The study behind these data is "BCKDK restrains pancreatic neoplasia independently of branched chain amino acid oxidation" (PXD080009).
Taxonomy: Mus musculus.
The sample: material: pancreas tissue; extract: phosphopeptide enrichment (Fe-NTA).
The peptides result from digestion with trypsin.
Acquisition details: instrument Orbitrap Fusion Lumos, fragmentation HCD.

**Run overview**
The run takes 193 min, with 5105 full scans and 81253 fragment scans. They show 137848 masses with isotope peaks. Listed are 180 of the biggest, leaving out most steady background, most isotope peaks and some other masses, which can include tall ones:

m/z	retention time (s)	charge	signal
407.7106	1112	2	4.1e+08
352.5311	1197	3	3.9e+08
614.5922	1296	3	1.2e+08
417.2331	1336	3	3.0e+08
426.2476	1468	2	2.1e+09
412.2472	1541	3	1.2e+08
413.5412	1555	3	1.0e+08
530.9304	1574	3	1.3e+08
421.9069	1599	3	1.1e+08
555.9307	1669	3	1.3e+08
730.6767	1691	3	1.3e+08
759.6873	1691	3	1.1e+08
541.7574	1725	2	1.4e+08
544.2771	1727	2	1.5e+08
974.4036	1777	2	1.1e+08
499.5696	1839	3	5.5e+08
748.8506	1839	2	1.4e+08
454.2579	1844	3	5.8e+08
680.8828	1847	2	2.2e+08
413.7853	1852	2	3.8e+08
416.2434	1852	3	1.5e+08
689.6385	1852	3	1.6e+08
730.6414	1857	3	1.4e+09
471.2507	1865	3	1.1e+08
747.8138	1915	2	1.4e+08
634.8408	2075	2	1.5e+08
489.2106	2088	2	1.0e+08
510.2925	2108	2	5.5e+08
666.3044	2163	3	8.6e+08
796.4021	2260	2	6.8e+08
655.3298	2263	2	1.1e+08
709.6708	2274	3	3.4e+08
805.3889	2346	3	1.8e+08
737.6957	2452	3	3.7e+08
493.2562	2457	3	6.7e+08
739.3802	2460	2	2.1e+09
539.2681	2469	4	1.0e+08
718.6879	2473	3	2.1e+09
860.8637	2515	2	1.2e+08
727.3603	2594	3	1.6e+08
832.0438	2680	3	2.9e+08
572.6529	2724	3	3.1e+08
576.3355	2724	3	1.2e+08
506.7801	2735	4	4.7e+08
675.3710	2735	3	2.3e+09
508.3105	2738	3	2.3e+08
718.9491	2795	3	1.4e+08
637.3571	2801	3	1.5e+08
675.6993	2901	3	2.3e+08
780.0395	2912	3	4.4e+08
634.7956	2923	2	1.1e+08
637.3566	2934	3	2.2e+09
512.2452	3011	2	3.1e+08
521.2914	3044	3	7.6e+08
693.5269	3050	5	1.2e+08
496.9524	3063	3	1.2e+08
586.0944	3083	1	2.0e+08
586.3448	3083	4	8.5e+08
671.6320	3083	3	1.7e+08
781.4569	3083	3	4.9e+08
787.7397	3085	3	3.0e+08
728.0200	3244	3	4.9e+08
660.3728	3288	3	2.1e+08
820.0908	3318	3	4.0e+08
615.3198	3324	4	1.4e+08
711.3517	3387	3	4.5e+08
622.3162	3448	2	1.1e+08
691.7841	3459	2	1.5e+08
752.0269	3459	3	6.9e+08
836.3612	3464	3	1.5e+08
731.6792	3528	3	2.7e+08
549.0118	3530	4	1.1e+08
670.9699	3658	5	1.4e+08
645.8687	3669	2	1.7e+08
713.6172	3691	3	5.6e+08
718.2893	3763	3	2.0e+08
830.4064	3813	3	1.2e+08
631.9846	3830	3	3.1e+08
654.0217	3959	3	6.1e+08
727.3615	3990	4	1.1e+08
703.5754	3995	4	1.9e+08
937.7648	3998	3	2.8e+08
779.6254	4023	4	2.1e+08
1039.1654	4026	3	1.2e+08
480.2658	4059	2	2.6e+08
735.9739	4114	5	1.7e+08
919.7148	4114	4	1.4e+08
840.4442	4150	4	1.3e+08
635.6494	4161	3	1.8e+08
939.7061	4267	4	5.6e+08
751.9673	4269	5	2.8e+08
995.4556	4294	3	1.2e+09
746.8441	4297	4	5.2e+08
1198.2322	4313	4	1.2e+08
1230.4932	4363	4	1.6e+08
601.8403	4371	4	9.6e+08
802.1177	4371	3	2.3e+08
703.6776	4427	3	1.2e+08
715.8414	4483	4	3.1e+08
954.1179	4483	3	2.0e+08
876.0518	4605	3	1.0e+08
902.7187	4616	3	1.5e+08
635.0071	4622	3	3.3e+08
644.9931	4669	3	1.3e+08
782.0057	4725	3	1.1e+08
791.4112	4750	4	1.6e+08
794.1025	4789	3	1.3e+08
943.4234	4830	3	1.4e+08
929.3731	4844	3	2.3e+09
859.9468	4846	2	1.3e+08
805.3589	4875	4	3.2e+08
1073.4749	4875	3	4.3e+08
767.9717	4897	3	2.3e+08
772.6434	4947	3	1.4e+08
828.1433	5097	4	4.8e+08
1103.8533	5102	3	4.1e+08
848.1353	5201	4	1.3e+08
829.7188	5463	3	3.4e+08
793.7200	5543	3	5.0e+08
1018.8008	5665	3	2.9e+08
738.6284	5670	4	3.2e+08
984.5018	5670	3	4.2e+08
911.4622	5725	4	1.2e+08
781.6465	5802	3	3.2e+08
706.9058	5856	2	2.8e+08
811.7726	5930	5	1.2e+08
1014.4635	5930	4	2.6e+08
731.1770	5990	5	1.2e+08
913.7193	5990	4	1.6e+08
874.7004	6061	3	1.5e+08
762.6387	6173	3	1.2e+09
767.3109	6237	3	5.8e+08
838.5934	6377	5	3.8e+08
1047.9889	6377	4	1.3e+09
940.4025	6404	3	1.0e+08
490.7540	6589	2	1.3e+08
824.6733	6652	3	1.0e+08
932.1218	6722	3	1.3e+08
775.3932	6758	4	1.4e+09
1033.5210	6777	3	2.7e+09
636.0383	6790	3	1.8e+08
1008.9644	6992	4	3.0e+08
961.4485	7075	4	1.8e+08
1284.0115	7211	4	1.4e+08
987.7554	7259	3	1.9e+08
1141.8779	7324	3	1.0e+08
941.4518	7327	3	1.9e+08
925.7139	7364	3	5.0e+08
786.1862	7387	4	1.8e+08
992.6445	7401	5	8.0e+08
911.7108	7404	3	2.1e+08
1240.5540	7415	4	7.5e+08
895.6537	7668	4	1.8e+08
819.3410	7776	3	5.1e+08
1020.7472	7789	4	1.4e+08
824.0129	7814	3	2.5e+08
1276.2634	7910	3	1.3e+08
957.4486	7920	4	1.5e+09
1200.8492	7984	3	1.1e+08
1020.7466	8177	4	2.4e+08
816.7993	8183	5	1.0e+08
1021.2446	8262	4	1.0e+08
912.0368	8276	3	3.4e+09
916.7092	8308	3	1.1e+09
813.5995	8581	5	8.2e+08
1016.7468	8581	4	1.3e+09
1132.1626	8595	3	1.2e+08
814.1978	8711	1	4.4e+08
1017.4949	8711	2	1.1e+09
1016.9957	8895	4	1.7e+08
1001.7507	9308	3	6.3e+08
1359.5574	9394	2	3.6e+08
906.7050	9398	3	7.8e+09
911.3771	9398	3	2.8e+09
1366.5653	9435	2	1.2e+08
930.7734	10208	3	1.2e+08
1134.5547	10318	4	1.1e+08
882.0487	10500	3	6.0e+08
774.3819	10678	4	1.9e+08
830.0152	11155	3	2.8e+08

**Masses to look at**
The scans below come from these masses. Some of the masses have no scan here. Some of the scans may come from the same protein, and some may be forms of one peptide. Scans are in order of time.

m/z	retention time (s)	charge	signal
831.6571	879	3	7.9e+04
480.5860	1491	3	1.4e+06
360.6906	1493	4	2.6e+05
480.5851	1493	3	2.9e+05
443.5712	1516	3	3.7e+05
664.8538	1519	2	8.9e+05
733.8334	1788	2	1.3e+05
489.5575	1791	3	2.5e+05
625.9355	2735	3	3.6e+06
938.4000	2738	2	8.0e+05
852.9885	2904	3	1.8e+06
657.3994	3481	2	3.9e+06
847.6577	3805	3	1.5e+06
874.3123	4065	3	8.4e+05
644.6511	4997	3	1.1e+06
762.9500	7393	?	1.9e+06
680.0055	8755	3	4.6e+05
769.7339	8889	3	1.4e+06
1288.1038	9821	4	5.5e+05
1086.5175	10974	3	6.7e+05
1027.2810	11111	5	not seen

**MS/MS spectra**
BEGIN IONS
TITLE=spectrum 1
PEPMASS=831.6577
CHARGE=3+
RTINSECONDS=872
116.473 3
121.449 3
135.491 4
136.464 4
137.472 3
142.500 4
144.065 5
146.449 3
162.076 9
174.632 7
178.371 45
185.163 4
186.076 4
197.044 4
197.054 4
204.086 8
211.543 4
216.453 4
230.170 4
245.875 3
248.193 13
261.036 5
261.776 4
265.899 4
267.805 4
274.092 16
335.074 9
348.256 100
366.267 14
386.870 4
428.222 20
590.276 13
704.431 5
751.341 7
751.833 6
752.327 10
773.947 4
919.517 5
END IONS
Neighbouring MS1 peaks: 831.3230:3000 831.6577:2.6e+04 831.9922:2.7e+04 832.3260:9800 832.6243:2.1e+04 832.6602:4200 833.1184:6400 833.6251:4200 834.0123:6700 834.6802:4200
Peak annotations: no assignments
Matches: no peptide assigned

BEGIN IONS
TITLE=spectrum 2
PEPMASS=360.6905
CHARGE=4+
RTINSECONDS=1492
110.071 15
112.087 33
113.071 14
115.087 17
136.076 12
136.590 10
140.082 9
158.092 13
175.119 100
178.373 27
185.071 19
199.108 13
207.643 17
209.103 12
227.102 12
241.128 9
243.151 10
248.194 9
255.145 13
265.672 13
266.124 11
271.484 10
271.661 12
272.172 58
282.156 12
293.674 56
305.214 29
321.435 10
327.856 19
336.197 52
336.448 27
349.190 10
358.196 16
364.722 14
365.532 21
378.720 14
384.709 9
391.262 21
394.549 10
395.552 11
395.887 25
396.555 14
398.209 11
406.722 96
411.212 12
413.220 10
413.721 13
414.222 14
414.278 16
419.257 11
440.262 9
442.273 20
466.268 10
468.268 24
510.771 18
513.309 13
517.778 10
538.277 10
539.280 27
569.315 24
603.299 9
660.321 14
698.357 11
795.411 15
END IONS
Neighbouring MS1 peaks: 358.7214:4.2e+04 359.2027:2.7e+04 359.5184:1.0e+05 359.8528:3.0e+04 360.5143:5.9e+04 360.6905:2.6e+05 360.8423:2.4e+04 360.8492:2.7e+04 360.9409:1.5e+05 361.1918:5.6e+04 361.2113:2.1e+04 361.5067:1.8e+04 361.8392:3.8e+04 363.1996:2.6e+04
Peak annotations: y1 175.12, y2 272.17, y2++ 136.59, y4++ 243.15, y5++ 293.67, y6++ 358.20, y7++ 406.72, y7+++ 271.48, y1-NH3 158.09, y2-NH3 255.15, y4-NH3 468.27, y5-NH3 569.32, y6-NH3 698.36, y6-H2O++ 349.19, y7-NH3 795.41, y7-NH3++ 398.21, b2-H3PO4++ 265.67, b4-H3PO4++ 378.72, p-H3PO4++++ 336.20, internal PE-CO 199.11, internal PE 227.10, imm R-NH3 112.09, cleaved tag 305.21, p-H3PO4++++ 13C 336.45
Matches:
1. [+304.2071]-S[+79.9663]RPETGRPR, probability 99%
Source protein: Small ribosomal subunit protein eS10 (Rps10, P63325)

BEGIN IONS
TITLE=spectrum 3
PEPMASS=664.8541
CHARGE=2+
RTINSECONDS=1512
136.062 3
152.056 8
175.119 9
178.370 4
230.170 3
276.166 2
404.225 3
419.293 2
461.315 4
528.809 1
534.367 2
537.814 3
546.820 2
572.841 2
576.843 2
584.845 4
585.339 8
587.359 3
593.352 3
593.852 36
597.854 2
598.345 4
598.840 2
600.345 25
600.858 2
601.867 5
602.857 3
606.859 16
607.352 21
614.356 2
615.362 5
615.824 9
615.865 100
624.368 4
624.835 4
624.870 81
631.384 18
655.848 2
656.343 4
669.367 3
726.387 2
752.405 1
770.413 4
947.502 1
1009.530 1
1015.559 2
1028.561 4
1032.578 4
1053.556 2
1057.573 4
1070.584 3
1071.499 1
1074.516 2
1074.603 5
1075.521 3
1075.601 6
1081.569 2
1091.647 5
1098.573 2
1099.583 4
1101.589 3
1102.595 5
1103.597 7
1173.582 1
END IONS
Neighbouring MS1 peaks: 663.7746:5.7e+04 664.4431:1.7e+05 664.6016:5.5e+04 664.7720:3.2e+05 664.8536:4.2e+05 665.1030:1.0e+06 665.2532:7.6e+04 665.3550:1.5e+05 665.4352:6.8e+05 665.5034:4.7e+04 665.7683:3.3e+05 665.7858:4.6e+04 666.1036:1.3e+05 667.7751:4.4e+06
Peak annotations: y1 175.12, y2 276.17, y3 404.23, y5 600.35, b1 461.32, y6-H3PO4 669.37, y7-H3PO4 770.41, b3-H3PO4 631.38, b7-H3PO4++ 528.81, a2 534.37, p-H3PO4++ 615.87, p-H2O++ 655.85, p-NH3++ 656.34
Matches:
1. [+304.2071]-RTS[+79.9663]PVQTR, probability 98%
Source protein: FAS-associated factor 1 (Faf1, P54731)

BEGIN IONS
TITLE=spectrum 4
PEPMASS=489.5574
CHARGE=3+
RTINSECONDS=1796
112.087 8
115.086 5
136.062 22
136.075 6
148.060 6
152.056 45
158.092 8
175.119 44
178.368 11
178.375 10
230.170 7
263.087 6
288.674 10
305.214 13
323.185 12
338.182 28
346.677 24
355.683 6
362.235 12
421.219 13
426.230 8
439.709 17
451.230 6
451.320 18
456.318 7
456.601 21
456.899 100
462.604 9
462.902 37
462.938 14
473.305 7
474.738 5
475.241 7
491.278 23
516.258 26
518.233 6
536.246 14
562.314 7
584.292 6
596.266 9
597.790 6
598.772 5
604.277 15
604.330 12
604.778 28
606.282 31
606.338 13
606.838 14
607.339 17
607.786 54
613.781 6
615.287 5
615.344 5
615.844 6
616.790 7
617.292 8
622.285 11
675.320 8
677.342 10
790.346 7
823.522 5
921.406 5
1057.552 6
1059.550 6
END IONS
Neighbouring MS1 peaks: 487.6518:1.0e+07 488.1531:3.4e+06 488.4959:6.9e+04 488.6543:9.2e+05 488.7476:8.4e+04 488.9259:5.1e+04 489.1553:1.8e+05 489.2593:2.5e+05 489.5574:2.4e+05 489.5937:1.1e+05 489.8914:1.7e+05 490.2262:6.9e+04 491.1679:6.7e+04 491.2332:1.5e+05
Peak annotations: y1 175.12, y2 338.18, b1 362.24, b2 491.28, b3 562.31, b4 677.34, b6++ 474.74, y1-NH3 158.09, y3-H3PO4 421.22, y4-H3PO4 536.25, y5-H3PO4++ 346.68, y7-H3PO4++ 439.71, b7-H3PO4++ 516.26, b8-H3PO4++ 597.79, p-H3PO4+++ 456.90, imm R-NH3 112.09, imm Y 136.08, cleaved tag 305.21
Matches:
1. [+304.2071]-GEADRDT[+79.9663]YR, probability 99%
Source protein: Small ribosomal subunit protein eS10 (Rps10, P63325)

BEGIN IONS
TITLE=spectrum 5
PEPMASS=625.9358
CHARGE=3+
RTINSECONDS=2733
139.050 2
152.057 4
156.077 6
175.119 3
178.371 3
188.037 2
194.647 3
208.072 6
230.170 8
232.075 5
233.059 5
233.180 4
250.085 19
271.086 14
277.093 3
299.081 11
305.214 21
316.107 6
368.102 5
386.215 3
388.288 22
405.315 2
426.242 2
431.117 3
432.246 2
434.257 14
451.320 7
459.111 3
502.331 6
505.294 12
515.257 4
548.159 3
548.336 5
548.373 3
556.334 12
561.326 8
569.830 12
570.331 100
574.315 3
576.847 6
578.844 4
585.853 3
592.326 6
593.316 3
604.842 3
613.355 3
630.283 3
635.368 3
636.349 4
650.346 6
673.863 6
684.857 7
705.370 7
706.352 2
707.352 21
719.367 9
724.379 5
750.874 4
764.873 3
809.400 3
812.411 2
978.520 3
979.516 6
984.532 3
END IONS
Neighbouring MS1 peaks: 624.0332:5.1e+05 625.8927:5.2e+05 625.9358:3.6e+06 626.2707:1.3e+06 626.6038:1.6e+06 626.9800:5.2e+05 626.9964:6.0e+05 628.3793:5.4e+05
Peak annotations: y2 250.09, b1 434.26, b2 505.29, b3 592.33, b4 707.35, b5++ 570.33, b6++ 650.35, y2-H2O 232.08, b3-H2O 574.32, b5-H2O++ 561.33, b7-H3PO4++ 684.86, b8-H3PO4++ 764.87, internal DK[+304.2071] 548.34, internal SDK[+304.2071] 635.37, cleaved tag 305.21
Matches:
1. [+304.2071]-EASDK[+304.2071]C[+57.0215]S[+79.9663]C[+57.0215]C[+57.0215]A, probability 99%
Source protein: Metallothionein-2 (Mt2, P02798)

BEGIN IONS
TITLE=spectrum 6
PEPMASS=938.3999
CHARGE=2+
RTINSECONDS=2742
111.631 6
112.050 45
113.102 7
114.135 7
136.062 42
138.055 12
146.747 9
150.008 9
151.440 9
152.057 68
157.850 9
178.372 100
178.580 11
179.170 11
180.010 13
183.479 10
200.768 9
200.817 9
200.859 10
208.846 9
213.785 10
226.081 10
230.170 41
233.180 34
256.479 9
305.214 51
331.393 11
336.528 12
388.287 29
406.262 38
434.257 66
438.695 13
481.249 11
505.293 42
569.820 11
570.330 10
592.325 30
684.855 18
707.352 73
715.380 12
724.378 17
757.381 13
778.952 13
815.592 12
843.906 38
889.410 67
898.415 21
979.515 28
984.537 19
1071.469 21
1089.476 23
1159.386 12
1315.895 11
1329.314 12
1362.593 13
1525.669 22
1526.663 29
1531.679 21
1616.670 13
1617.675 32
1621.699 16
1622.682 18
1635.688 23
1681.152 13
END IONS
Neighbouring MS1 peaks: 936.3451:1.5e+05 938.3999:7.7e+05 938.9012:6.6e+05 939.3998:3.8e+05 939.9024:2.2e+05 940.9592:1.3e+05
The same neutral mass as scan 5, in a different charge state and at about the same time. Recurring here: scan 5's b1, b2, b3, b4 and b5++.
Peak annotations: b1 434.26, b2 505.29, b3 592.33, b4 707.35, b5++ 570.33, y6-H3PO4 1071.47, b7-H3PO4++ 684.86, a1 406.26, p-H3PO4++ 889.41, cleaved tag 305.21
Matches:
1. [+304.2071]-EASDK[+304.2071]C[+57.0215]S[+79.9663]C[+57.0215]C[+57.0215]A, probability 99%
Source protein: Metallothionein-2 (Mt2, P02798)

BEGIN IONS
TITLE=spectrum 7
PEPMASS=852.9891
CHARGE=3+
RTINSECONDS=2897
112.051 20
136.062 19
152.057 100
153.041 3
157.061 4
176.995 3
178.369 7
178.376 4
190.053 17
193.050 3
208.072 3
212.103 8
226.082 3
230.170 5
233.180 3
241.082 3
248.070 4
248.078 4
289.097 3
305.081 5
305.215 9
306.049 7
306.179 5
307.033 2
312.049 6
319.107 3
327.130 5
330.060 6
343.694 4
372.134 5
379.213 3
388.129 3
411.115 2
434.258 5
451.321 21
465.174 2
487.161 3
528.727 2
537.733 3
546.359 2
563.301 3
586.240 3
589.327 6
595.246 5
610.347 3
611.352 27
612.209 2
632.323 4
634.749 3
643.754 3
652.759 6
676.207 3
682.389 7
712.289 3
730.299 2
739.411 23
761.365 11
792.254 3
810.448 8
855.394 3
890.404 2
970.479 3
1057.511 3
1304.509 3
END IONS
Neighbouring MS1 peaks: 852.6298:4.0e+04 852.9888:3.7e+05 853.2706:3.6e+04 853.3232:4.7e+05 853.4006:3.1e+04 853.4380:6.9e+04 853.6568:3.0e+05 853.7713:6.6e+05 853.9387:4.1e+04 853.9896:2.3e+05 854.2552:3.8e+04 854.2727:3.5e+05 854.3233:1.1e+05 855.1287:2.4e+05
Peak annotations: y1 451.32, y2 611.35, y2++ 306.18, y3 682.39, y4 739.41, y5 810.45, y6 970.48, y7 1057.51, b1 190.05, b2 305.08, b5 676.21, y11-NH3++ 730.30, b2-CH4SO 241.08, b5-CH4SO 612.21, internal C[+57.0215]AG 289.10, internal SC[+57.0215]A 319.11, internal DPN 327.13, internal PNC[+57.0215] 372.13, internal DPNC[+57.0215] 487.16, cleaved tag 305.22
Matches:
1. [+42.0106]-M[+15.9949]DPNC[+57.0215]SC[+57.0215]ASDGSC[+57.0215]SC[+57.0215]AGAC[+57.0215]K[+304.2071], probability 99%
Source protein: Metallothionein-2 (Mt2, P02798)

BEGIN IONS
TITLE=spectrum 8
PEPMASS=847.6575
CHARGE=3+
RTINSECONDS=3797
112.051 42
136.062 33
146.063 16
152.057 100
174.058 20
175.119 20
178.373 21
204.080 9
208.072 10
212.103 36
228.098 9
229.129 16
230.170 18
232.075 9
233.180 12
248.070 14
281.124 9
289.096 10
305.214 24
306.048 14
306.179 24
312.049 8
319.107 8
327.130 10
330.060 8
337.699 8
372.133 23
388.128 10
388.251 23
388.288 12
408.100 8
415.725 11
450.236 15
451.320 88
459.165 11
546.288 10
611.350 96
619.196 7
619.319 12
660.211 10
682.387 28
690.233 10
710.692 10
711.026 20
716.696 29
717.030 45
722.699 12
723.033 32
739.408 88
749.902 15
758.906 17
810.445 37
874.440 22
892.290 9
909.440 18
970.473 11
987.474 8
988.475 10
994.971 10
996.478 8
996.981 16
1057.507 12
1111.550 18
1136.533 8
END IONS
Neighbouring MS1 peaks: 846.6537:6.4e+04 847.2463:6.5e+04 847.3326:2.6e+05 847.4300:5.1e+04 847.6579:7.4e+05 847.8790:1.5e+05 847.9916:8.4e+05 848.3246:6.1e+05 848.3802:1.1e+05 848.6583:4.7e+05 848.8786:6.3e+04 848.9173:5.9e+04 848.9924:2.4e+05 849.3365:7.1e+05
Against scan 7, the neutral mass is about 15.99 Da lighter. Shared peaks include scan 7's y1, y2, y2++, y3, y4, y5, y6 and y7. Shifted by that mass: scan 7's b1 to 174.06, b5 to 660.21.
Peak annotations: y1 451.32, y2 611.35, y2++ 306.18, y3 682.39, y4 739.41, y5 810.45, y6 970.47, y7 1057.51, b1 174.06, b5 660.21, a1 146.06, internal C[+57.0215]AG 289.10, internal SC[+57.0215]A 319.11, internal DPN 327.13, internal PNC[+57.0215] 372.13, internal C[+57.0215]SC[+57.0215] 408.10, internal PNC[+57.0215]S 459.17, internal PNC[+57.0215]SC[+57.0215] 619.20, internal PNC[+57.0215]SC[+57.0215]A 690.23, cleaved tag 305.21
Matches:
1. [+42.0106]-MDPNC[+57.0215]SC[+57.0215]ASDGSC[+57.0215]SC[+57.0215]AGAC[+57.0215]K[+304.2071], probability 90%
Source protein: Metallothionein-2 (Mt2, P02798)

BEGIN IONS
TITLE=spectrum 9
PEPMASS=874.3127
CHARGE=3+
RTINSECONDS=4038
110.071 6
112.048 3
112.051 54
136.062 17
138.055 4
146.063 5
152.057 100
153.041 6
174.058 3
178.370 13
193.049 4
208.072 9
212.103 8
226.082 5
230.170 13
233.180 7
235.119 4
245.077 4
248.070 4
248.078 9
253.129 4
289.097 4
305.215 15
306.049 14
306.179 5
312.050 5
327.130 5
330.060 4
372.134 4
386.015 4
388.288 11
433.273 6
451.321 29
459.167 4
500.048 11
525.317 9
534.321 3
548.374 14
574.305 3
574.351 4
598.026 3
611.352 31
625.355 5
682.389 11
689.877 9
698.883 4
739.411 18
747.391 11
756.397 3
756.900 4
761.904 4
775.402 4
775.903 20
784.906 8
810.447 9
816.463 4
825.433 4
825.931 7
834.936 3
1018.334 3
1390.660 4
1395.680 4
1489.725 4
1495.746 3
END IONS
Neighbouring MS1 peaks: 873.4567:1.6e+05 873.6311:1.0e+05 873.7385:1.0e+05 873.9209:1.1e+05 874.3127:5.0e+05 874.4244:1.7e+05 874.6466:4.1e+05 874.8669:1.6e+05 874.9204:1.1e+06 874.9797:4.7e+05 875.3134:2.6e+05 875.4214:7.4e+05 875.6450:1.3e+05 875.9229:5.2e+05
Peak annotations: y1 451.32, y2 611.35, y2++ 306.18, y3 682.39, y4 739.41, y5 810.45, b1 174.06, a1 146.06, cleaved tag 305.22
Matches:
1. [+42.0106]-MDPNC[+57.0215]SC[+57.0215]ASDGSC[+57.0215]S[+79.9663]C[+57.0215]AGAC[+57.0215]K[+304.2071], probability 45%
2. [+42.0106]-MDPNC[+57.0215]SC[+57.0215]ASDGS[+79.9663]C[+57.0215]SC[+57.0215]AGAC[+57.0215]K[+304.2071], probability 25%
3. [+42.0106]-MDPNC[+57.0215]SC[+57.0215]AS[+79.9663]DGSC[+57.0215]SC[+57.0215]AGAC[+57.0215]K[+304.2071], probability 10%
4. [+42.0106]-MDPNC[+57.0215]S[+79.9663]C[+57.0215]ASDGSC[+57.0215]SC[+57.0215]AGAC[+57.0215]K[+304.2071], probability 10%
The peaks do not settle the modification site.
Source protein: Metallothionein-2 (Mt2, P02798)

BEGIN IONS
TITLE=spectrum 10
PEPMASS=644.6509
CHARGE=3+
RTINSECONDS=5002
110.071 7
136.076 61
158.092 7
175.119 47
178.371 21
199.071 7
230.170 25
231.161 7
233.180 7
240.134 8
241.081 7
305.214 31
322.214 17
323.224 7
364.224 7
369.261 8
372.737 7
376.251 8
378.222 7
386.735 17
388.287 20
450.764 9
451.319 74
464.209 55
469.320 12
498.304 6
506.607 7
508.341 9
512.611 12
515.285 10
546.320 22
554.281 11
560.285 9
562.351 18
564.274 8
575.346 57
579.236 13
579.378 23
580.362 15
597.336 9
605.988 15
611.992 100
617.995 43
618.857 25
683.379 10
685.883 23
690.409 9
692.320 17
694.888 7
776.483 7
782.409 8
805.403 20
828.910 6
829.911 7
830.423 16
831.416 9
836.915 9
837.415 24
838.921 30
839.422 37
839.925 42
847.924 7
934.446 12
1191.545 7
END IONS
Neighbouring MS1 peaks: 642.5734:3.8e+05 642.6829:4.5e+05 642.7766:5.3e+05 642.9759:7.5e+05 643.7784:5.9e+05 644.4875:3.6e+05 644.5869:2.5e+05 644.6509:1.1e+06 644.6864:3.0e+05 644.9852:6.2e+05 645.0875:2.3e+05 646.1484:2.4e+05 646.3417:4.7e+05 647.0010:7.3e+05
Peak annotations: y1 175.12, y4 464.21, y5 579.24, y6 692.32, y7 805.40, y8 934.45, y10 1191.55, b1++ 231.16, b6++ 564.27, y1-NH3 158.09, b3-H3PO4++ 322.21, b4-H3PO4++ 386.74, b5-H3PO4++ 450.76, b6-H3PO4++ 515.29, b9-H3PO4++ 685.88, b12-H3PO4++ 830.42, p-H3PO4+++ 611.99, cleaved tag 305.21
Matches:
1. [+304.2071]-RLS[+79.9663]EQELLDSSDR, probability 99%
Source protein: Myosin, heavy polypeptide 13, skeletal muscle (Myh13, B1AR69)

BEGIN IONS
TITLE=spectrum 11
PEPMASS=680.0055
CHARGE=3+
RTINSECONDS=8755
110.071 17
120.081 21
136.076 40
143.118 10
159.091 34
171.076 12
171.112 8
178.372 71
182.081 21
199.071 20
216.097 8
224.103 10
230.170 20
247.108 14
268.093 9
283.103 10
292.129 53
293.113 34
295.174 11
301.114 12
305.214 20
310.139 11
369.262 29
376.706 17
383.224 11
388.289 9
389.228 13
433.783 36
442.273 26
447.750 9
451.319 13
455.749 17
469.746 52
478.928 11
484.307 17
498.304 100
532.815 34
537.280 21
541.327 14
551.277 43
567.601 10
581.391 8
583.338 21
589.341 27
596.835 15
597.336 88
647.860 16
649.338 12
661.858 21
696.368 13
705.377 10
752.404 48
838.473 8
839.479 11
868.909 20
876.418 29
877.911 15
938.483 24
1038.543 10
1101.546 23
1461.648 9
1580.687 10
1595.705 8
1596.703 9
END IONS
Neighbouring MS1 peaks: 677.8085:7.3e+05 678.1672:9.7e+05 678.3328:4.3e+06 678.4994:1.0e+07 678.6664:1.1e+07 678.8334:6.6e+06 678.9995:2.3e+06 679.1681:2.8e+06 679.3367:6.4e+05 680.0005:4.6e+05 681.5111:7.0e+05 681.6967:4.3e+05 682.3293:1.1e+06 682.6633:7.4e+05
Peak annotations: y1 182.08, y2 310.14, b1 442.27, b2 589.34, b2++ 295.17, b3 752.40, b3++ 376.71, b4 938.48, b4++ 469.75, b5 1101.55, b5++ 551.28, y2-H2O 292.13, y2-NH3 293.11, b7-H2O++ 649.34, internal NEG-H2O 283.10, internal NEG 301.11, imm H 110.07, imm F 120.08, imm Y 136.08, imm W 159.09, cleaved tag 305.21
Matches:
1. [+304.2071]-HFYWYLTNEGIQY, probability 99%
Source protein: Small ribosomal subunit protein eS10 (Rps10, P63325)

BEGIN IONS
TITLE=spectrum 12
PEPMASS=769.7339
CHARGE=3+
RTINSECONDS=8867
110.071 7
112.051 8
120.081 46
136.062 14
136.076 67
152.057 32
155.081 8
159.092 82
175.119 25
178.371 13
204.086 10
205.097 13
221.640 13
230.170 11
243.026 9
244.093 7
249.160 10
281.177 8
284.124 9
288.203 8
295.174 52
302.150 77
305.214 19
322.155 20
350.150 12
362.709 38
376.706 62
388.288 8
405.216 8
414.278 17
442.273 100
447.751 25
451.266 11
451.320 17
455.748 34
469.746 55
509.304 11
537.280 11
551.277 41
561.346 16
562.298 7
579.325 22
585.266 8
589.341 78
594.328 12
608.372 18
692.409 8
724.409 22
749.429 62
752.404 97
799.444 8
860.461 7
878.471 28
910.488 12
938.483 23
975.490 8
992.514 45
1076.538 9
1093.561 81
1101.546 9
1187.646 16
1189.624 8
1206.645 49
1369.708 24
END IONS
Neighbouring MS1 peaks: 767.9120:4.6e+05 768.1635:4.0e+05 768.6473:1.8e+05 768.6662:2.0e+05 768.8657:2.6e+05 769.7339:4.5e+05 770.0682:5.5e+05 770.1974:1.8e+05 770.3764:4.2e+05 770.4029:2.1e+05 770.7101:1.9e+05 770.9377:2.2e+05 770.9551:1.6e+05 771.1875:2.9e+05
Compared with scan 11, the neutral mass is about 269.19 Da heavier. The peaks in common include that scan's b2, b2++, b3, b3++, b4, b4++, b5 and b5++. Shifted by that mass: scan 11's y1 to 451.27 (y3 here), y2 to 579.33 (y4 here).
Peak annotations: y1 175.12, y2 288.20, y3 451.27, y4 579.33, y5 692.41, y6 749.43, y7 878.47, y8 992.51, y9 1093.56, y10 1206.65, y11 1369.71, b1 442.27, b1++ 221.64, b2 589.34, b2++ 295.17, b3 752.40, b3++ 376.71, b4 938.48, b4++ 469.75, b5 1101.55, b5++ 551.28, y4-NH3 562.30, y7-H2O 860.46, y8-NH3 975.49, y9-NH3 1076.54, y10-NH3 1189.62, a1 414.28, a2 561.35, a3 724.41, a4 910.49, internal NE 244.09, internal YW-CO 322.16, internal YW 350.15, internal IQY 405.22, imm H 110.07, imm F 120.08, imm Y 136.08, imm W 159.09, cleaved tag 305.21
Matches:
1. [+304.2071]-HFYWYLTNEGIQYLR, probability 99%
Source protein: Small ribosomal subunit protein eS10 (Rps10, P63325)

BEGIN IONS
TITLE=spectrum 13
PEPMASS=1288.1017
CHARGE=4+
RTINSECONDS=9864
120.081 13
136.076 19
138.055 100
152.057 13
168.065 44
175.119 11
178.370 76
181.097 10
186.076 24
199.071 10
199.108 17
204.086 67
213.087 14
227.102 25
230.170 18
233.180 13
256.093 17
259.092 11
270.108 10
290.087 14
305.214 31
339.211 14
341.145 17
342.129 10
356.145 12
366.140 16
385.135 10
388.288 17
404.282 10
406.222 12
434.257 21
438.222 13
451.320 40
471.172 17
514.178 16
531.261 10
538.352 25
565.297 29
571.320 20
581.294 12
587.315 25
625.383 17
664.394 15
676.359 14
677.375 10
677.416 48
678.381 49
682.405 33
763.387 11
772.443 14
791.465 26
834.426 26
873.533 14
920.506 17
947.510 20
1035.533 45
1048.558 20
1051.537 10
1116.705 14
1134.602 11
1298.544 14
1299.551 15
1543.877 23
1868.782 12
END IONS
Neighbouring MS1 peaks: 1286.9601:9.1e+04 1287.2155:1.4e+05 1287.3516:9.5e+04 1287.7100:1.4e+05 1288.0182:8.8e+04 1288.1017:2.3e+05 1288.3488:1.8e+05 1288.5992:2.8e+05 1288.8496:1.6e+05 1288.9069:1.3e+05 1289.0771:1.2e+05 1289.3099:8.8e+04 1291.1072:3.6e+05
Peak annotations: y1 175.12, y5 571.32, y7 1116.71, y11 1543.88, y11++ 772.44, b5++ 438.22, b6++ 531.26, imm F 120.08, imm Y 136.08, cleaved tag 305.21
Matches:
1. [+304.2071]-TM[+15.9949]GHQWYWSYEYTDYEDLC[+57.0215]FDSYMIPTNDLK[+304.2071]PGELR at M+1, probability 60%
Source protein: Cytochrome c oxidase subunit 2 (Mtco2, P00405), if the peptide is right

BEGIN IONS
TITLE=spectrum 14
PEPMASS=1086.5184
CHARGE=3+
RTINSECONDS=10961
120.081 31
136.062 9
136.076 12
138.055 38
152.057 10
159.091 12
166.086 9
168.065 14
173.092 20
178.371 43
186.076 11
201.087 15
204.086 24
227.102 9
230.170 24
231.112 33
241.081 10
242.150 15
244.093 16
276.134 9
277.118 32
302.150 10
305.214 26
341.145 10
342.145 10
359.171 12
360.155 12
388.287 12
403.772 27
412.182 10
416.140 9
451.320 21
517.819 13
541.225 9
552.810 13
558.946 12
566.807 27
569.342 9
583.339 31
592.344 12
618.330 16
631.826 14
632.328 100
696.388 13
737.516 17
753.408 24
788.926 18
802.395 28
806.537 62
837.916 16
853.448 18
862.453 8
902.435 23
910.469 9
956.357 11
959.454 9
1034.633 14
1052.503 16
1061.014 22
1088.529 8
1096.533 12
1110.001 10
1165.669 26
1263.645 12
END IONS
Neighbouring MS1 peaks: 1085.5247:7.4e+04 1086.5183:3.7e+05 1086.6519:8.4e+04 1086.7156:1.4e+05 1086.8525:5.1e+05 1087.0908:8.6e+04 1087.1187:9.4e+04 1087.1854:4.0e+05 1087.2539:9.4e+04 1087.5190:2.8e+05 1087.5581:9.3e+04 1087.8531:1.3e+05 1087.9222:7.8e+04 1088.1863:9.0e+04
Peak annotations: y1 166.09, b1 737.52, b4++ 566.81, b5 1263.65, b5++ 632.33, b8++ 802.40, b9++ 837.92, b10++ 902.44, b11++ 959.45, b14++ 1110.00, y2-H2O 277.12, b2-H3PO4 806.54, b2-H3PO4++ 403.77, b4-H3PO4 1034.63, b4-H3PO4++ 517.82, b5-H3PO4 1165.67, b5-H3PO4++ 583.34, b7-H3PO4++ 696.39, b8-H3PO4++ 753.41, b9-H3PO4++ 788.93, b10-H3PO4++ 853.45, b11-H3PO4++ 910.47, b14-H3PO4++ 1061.01, b15-H3PO4++ 1096.53, internal TA 173.09, internal AE 201.09, internal PE 227.10, internal LQ 242.15, internal EN 244.09, internal QF 276.13, internal PEN 341.15, internal PENA 412.18, internal NEGD 416.14, internal PENAE 541.23, imm F 120.08, cleaved tag 305.21
Matches:
1. [+304.2071]-K[+304.2071]S[+79.9663]PMMPENAENEGDALLQFTAEF, probability 99%
Source protein: FAS-associated factor 1 (Faf1, P54731)

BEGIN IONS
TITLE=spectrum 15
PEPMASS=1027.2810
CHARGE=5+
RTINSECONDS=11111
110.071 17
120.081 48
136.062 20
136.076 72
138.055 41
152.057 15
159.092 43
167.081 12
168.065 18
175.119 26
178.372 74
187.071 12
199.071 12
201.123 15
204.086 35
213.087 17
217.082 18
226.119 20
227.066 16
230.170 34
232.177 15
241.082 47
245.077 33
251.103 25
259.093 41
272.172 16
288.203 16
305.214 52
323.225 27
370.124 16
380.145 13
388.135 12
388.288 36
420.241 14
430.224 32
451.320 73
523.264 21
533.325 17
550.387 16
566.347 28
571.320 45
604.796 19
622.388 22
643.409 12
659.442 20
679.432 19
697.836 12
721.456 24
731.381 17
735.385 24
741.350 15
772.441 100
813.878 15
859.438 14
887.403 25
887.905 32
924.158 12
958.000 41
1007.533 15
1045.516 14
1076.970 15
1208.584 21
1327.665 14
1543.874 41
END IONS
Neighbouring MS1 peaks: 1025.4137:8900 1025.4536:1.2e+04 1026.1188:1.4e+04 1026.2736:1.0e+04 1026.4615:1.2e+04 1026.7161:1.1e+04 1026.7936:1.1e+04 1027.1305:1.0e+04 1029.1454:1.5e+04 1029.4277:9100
Peak annotations: y1 175.12, y2 288.20, y5 571.32, y11 1543.87, y11++ 772.44, b4 731.38, b5 859.44, b5++ 430.22, b6 1045.52, b6++ 523.26, b7 1208.58, b7++ 604.80, b8++ 697.84, b9++ 741.35, b11++ 887.40, b14++ 1076.97, b10-H2O++ 813.88, internal SYE 380.15, imm H 110.07, imm F 120.08, imm Y 136.08, imm W 159.09, cleaved tag 305.21, b11++ 13C 887.91
Matches:
1. [+304.2071]-TMGHQWYWSYEYTDYEDLC[+57.0215]FDSYMIPTNDLK[+304.2071]PGELR, probability 90%
Source protein: Cytochrome c oxidase subunit 2 (Mtco2, P00405)

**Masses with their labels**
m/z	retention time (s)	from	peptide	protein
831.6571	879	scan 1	unlabelled	-
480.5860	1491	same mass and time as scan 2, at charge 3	[+304.2071]-S[+79.9663]RPETGRPR	Rps10
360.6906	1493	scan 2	[+304.2071]-S[+79.9663]RPETGRPR	Rps10
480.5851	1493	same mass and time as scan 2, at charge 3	[+304.2071]-S[+79.9663]RPETGRPR	Rps10
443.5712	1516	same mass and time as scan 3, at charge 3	[+304.2071]-RTS[+79.9663]PVQTR	Faf1
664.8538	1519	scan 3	[+304.2071]-RTS[+79.9663]PVQTR	Faf1
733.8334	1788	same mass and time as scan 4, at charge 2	[+304.2071]-GEADRDT[+79.9663]YR	Rps10
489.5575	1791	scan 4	[+304.2071]-GEADRDT[+79.9663]YR	Rps10
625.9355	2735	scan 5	[+304.2071]-EASDK[+304.2071]C[+57.0215]S[+79.9663]C[+57.0215]C[+57.0215]A	Mt2
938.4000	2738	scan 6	[+304.2071]-EASDK[+304.2071]C[+57.0215]S[+79.9663]C[+57.0215]C[+57.0215]A	Mt2
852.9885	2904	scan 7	[+42.0106]-M[+15.9949]DPNC[+57.0215]SC[+57.0215]ASDGSC[+57.0215]SC[+57.0215]AGAC[+57.0215]K[+304.2071]	Mt2
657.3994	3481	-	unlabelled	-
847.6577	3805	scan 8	[+42.0106]-MDPNC[+57.0215]SC[+57.0215]ASDGSC[+57.0215]SC[+57.0215]AGAC[+57.0215]K[+304.2071]	Mt2
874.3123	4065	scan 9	[+42.0106]-MDPNC[+57.0215]SC[+57.0215]ASDGSC[+57.0215]S[+79.9663]C[+57.0215]AGAC[+57.0215]K[+304.2071] (site uncertain)	Mt2
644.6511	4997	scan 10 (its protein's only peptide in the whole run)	[+304.2071]-RLS[+79.9663]EQELLDSSDR	Myh13 (rests on one peptide)
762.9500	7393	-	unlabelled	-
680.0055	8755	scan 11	[+304.2071]-HFYWYLTNEGIQY	Rps10
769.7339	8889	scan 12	[+304.2071]-HFYWYLTNEGIQYLR	Rps10
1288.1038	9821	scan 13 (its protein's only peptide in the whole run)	[+304.2071]-TM[+15.9949]GHQWYWSYEYTDYEDLC[+57.0215]FDSYMIPTNDLK[+304.2071]PGELR at M+1 (uncertain)	Mtco2, if the peptide is right (rests on one peptide)
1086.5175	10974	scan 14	[+304.2071]-K[+304.2071]S[+79.9663]PMMPENAENEGDALLQFTAEF	Faf1
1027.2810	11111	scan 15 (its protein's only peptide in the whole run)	[+304.2071]-TMGHQWYWSYEYTDYEDLC[+57.0215]FDSYMIPTNDLK[+304.2071]PGELR	Mtco2 (rests on one peptide)

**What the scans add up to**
- Scans 2, 4, 11 and 12: 4 peptides of Small ribosomal subunit protein eS10 (Rps10, P63325). These scans cover residues 66-80, 97-105 and 120-128 of its 165 residues.
- Scans 3 and 14: 2 peptides of FAS-associated factor 1 (Faf1, P54731). These scans cover residues 267-274 and 318-340 of its 649 residues.
- Scans 5, 6, 7, 8 and 9: 2 peptides of Metallothionein-2 (Mt2, P02798). These scans cover residues 1-20 and 52-61 of its 61 residues.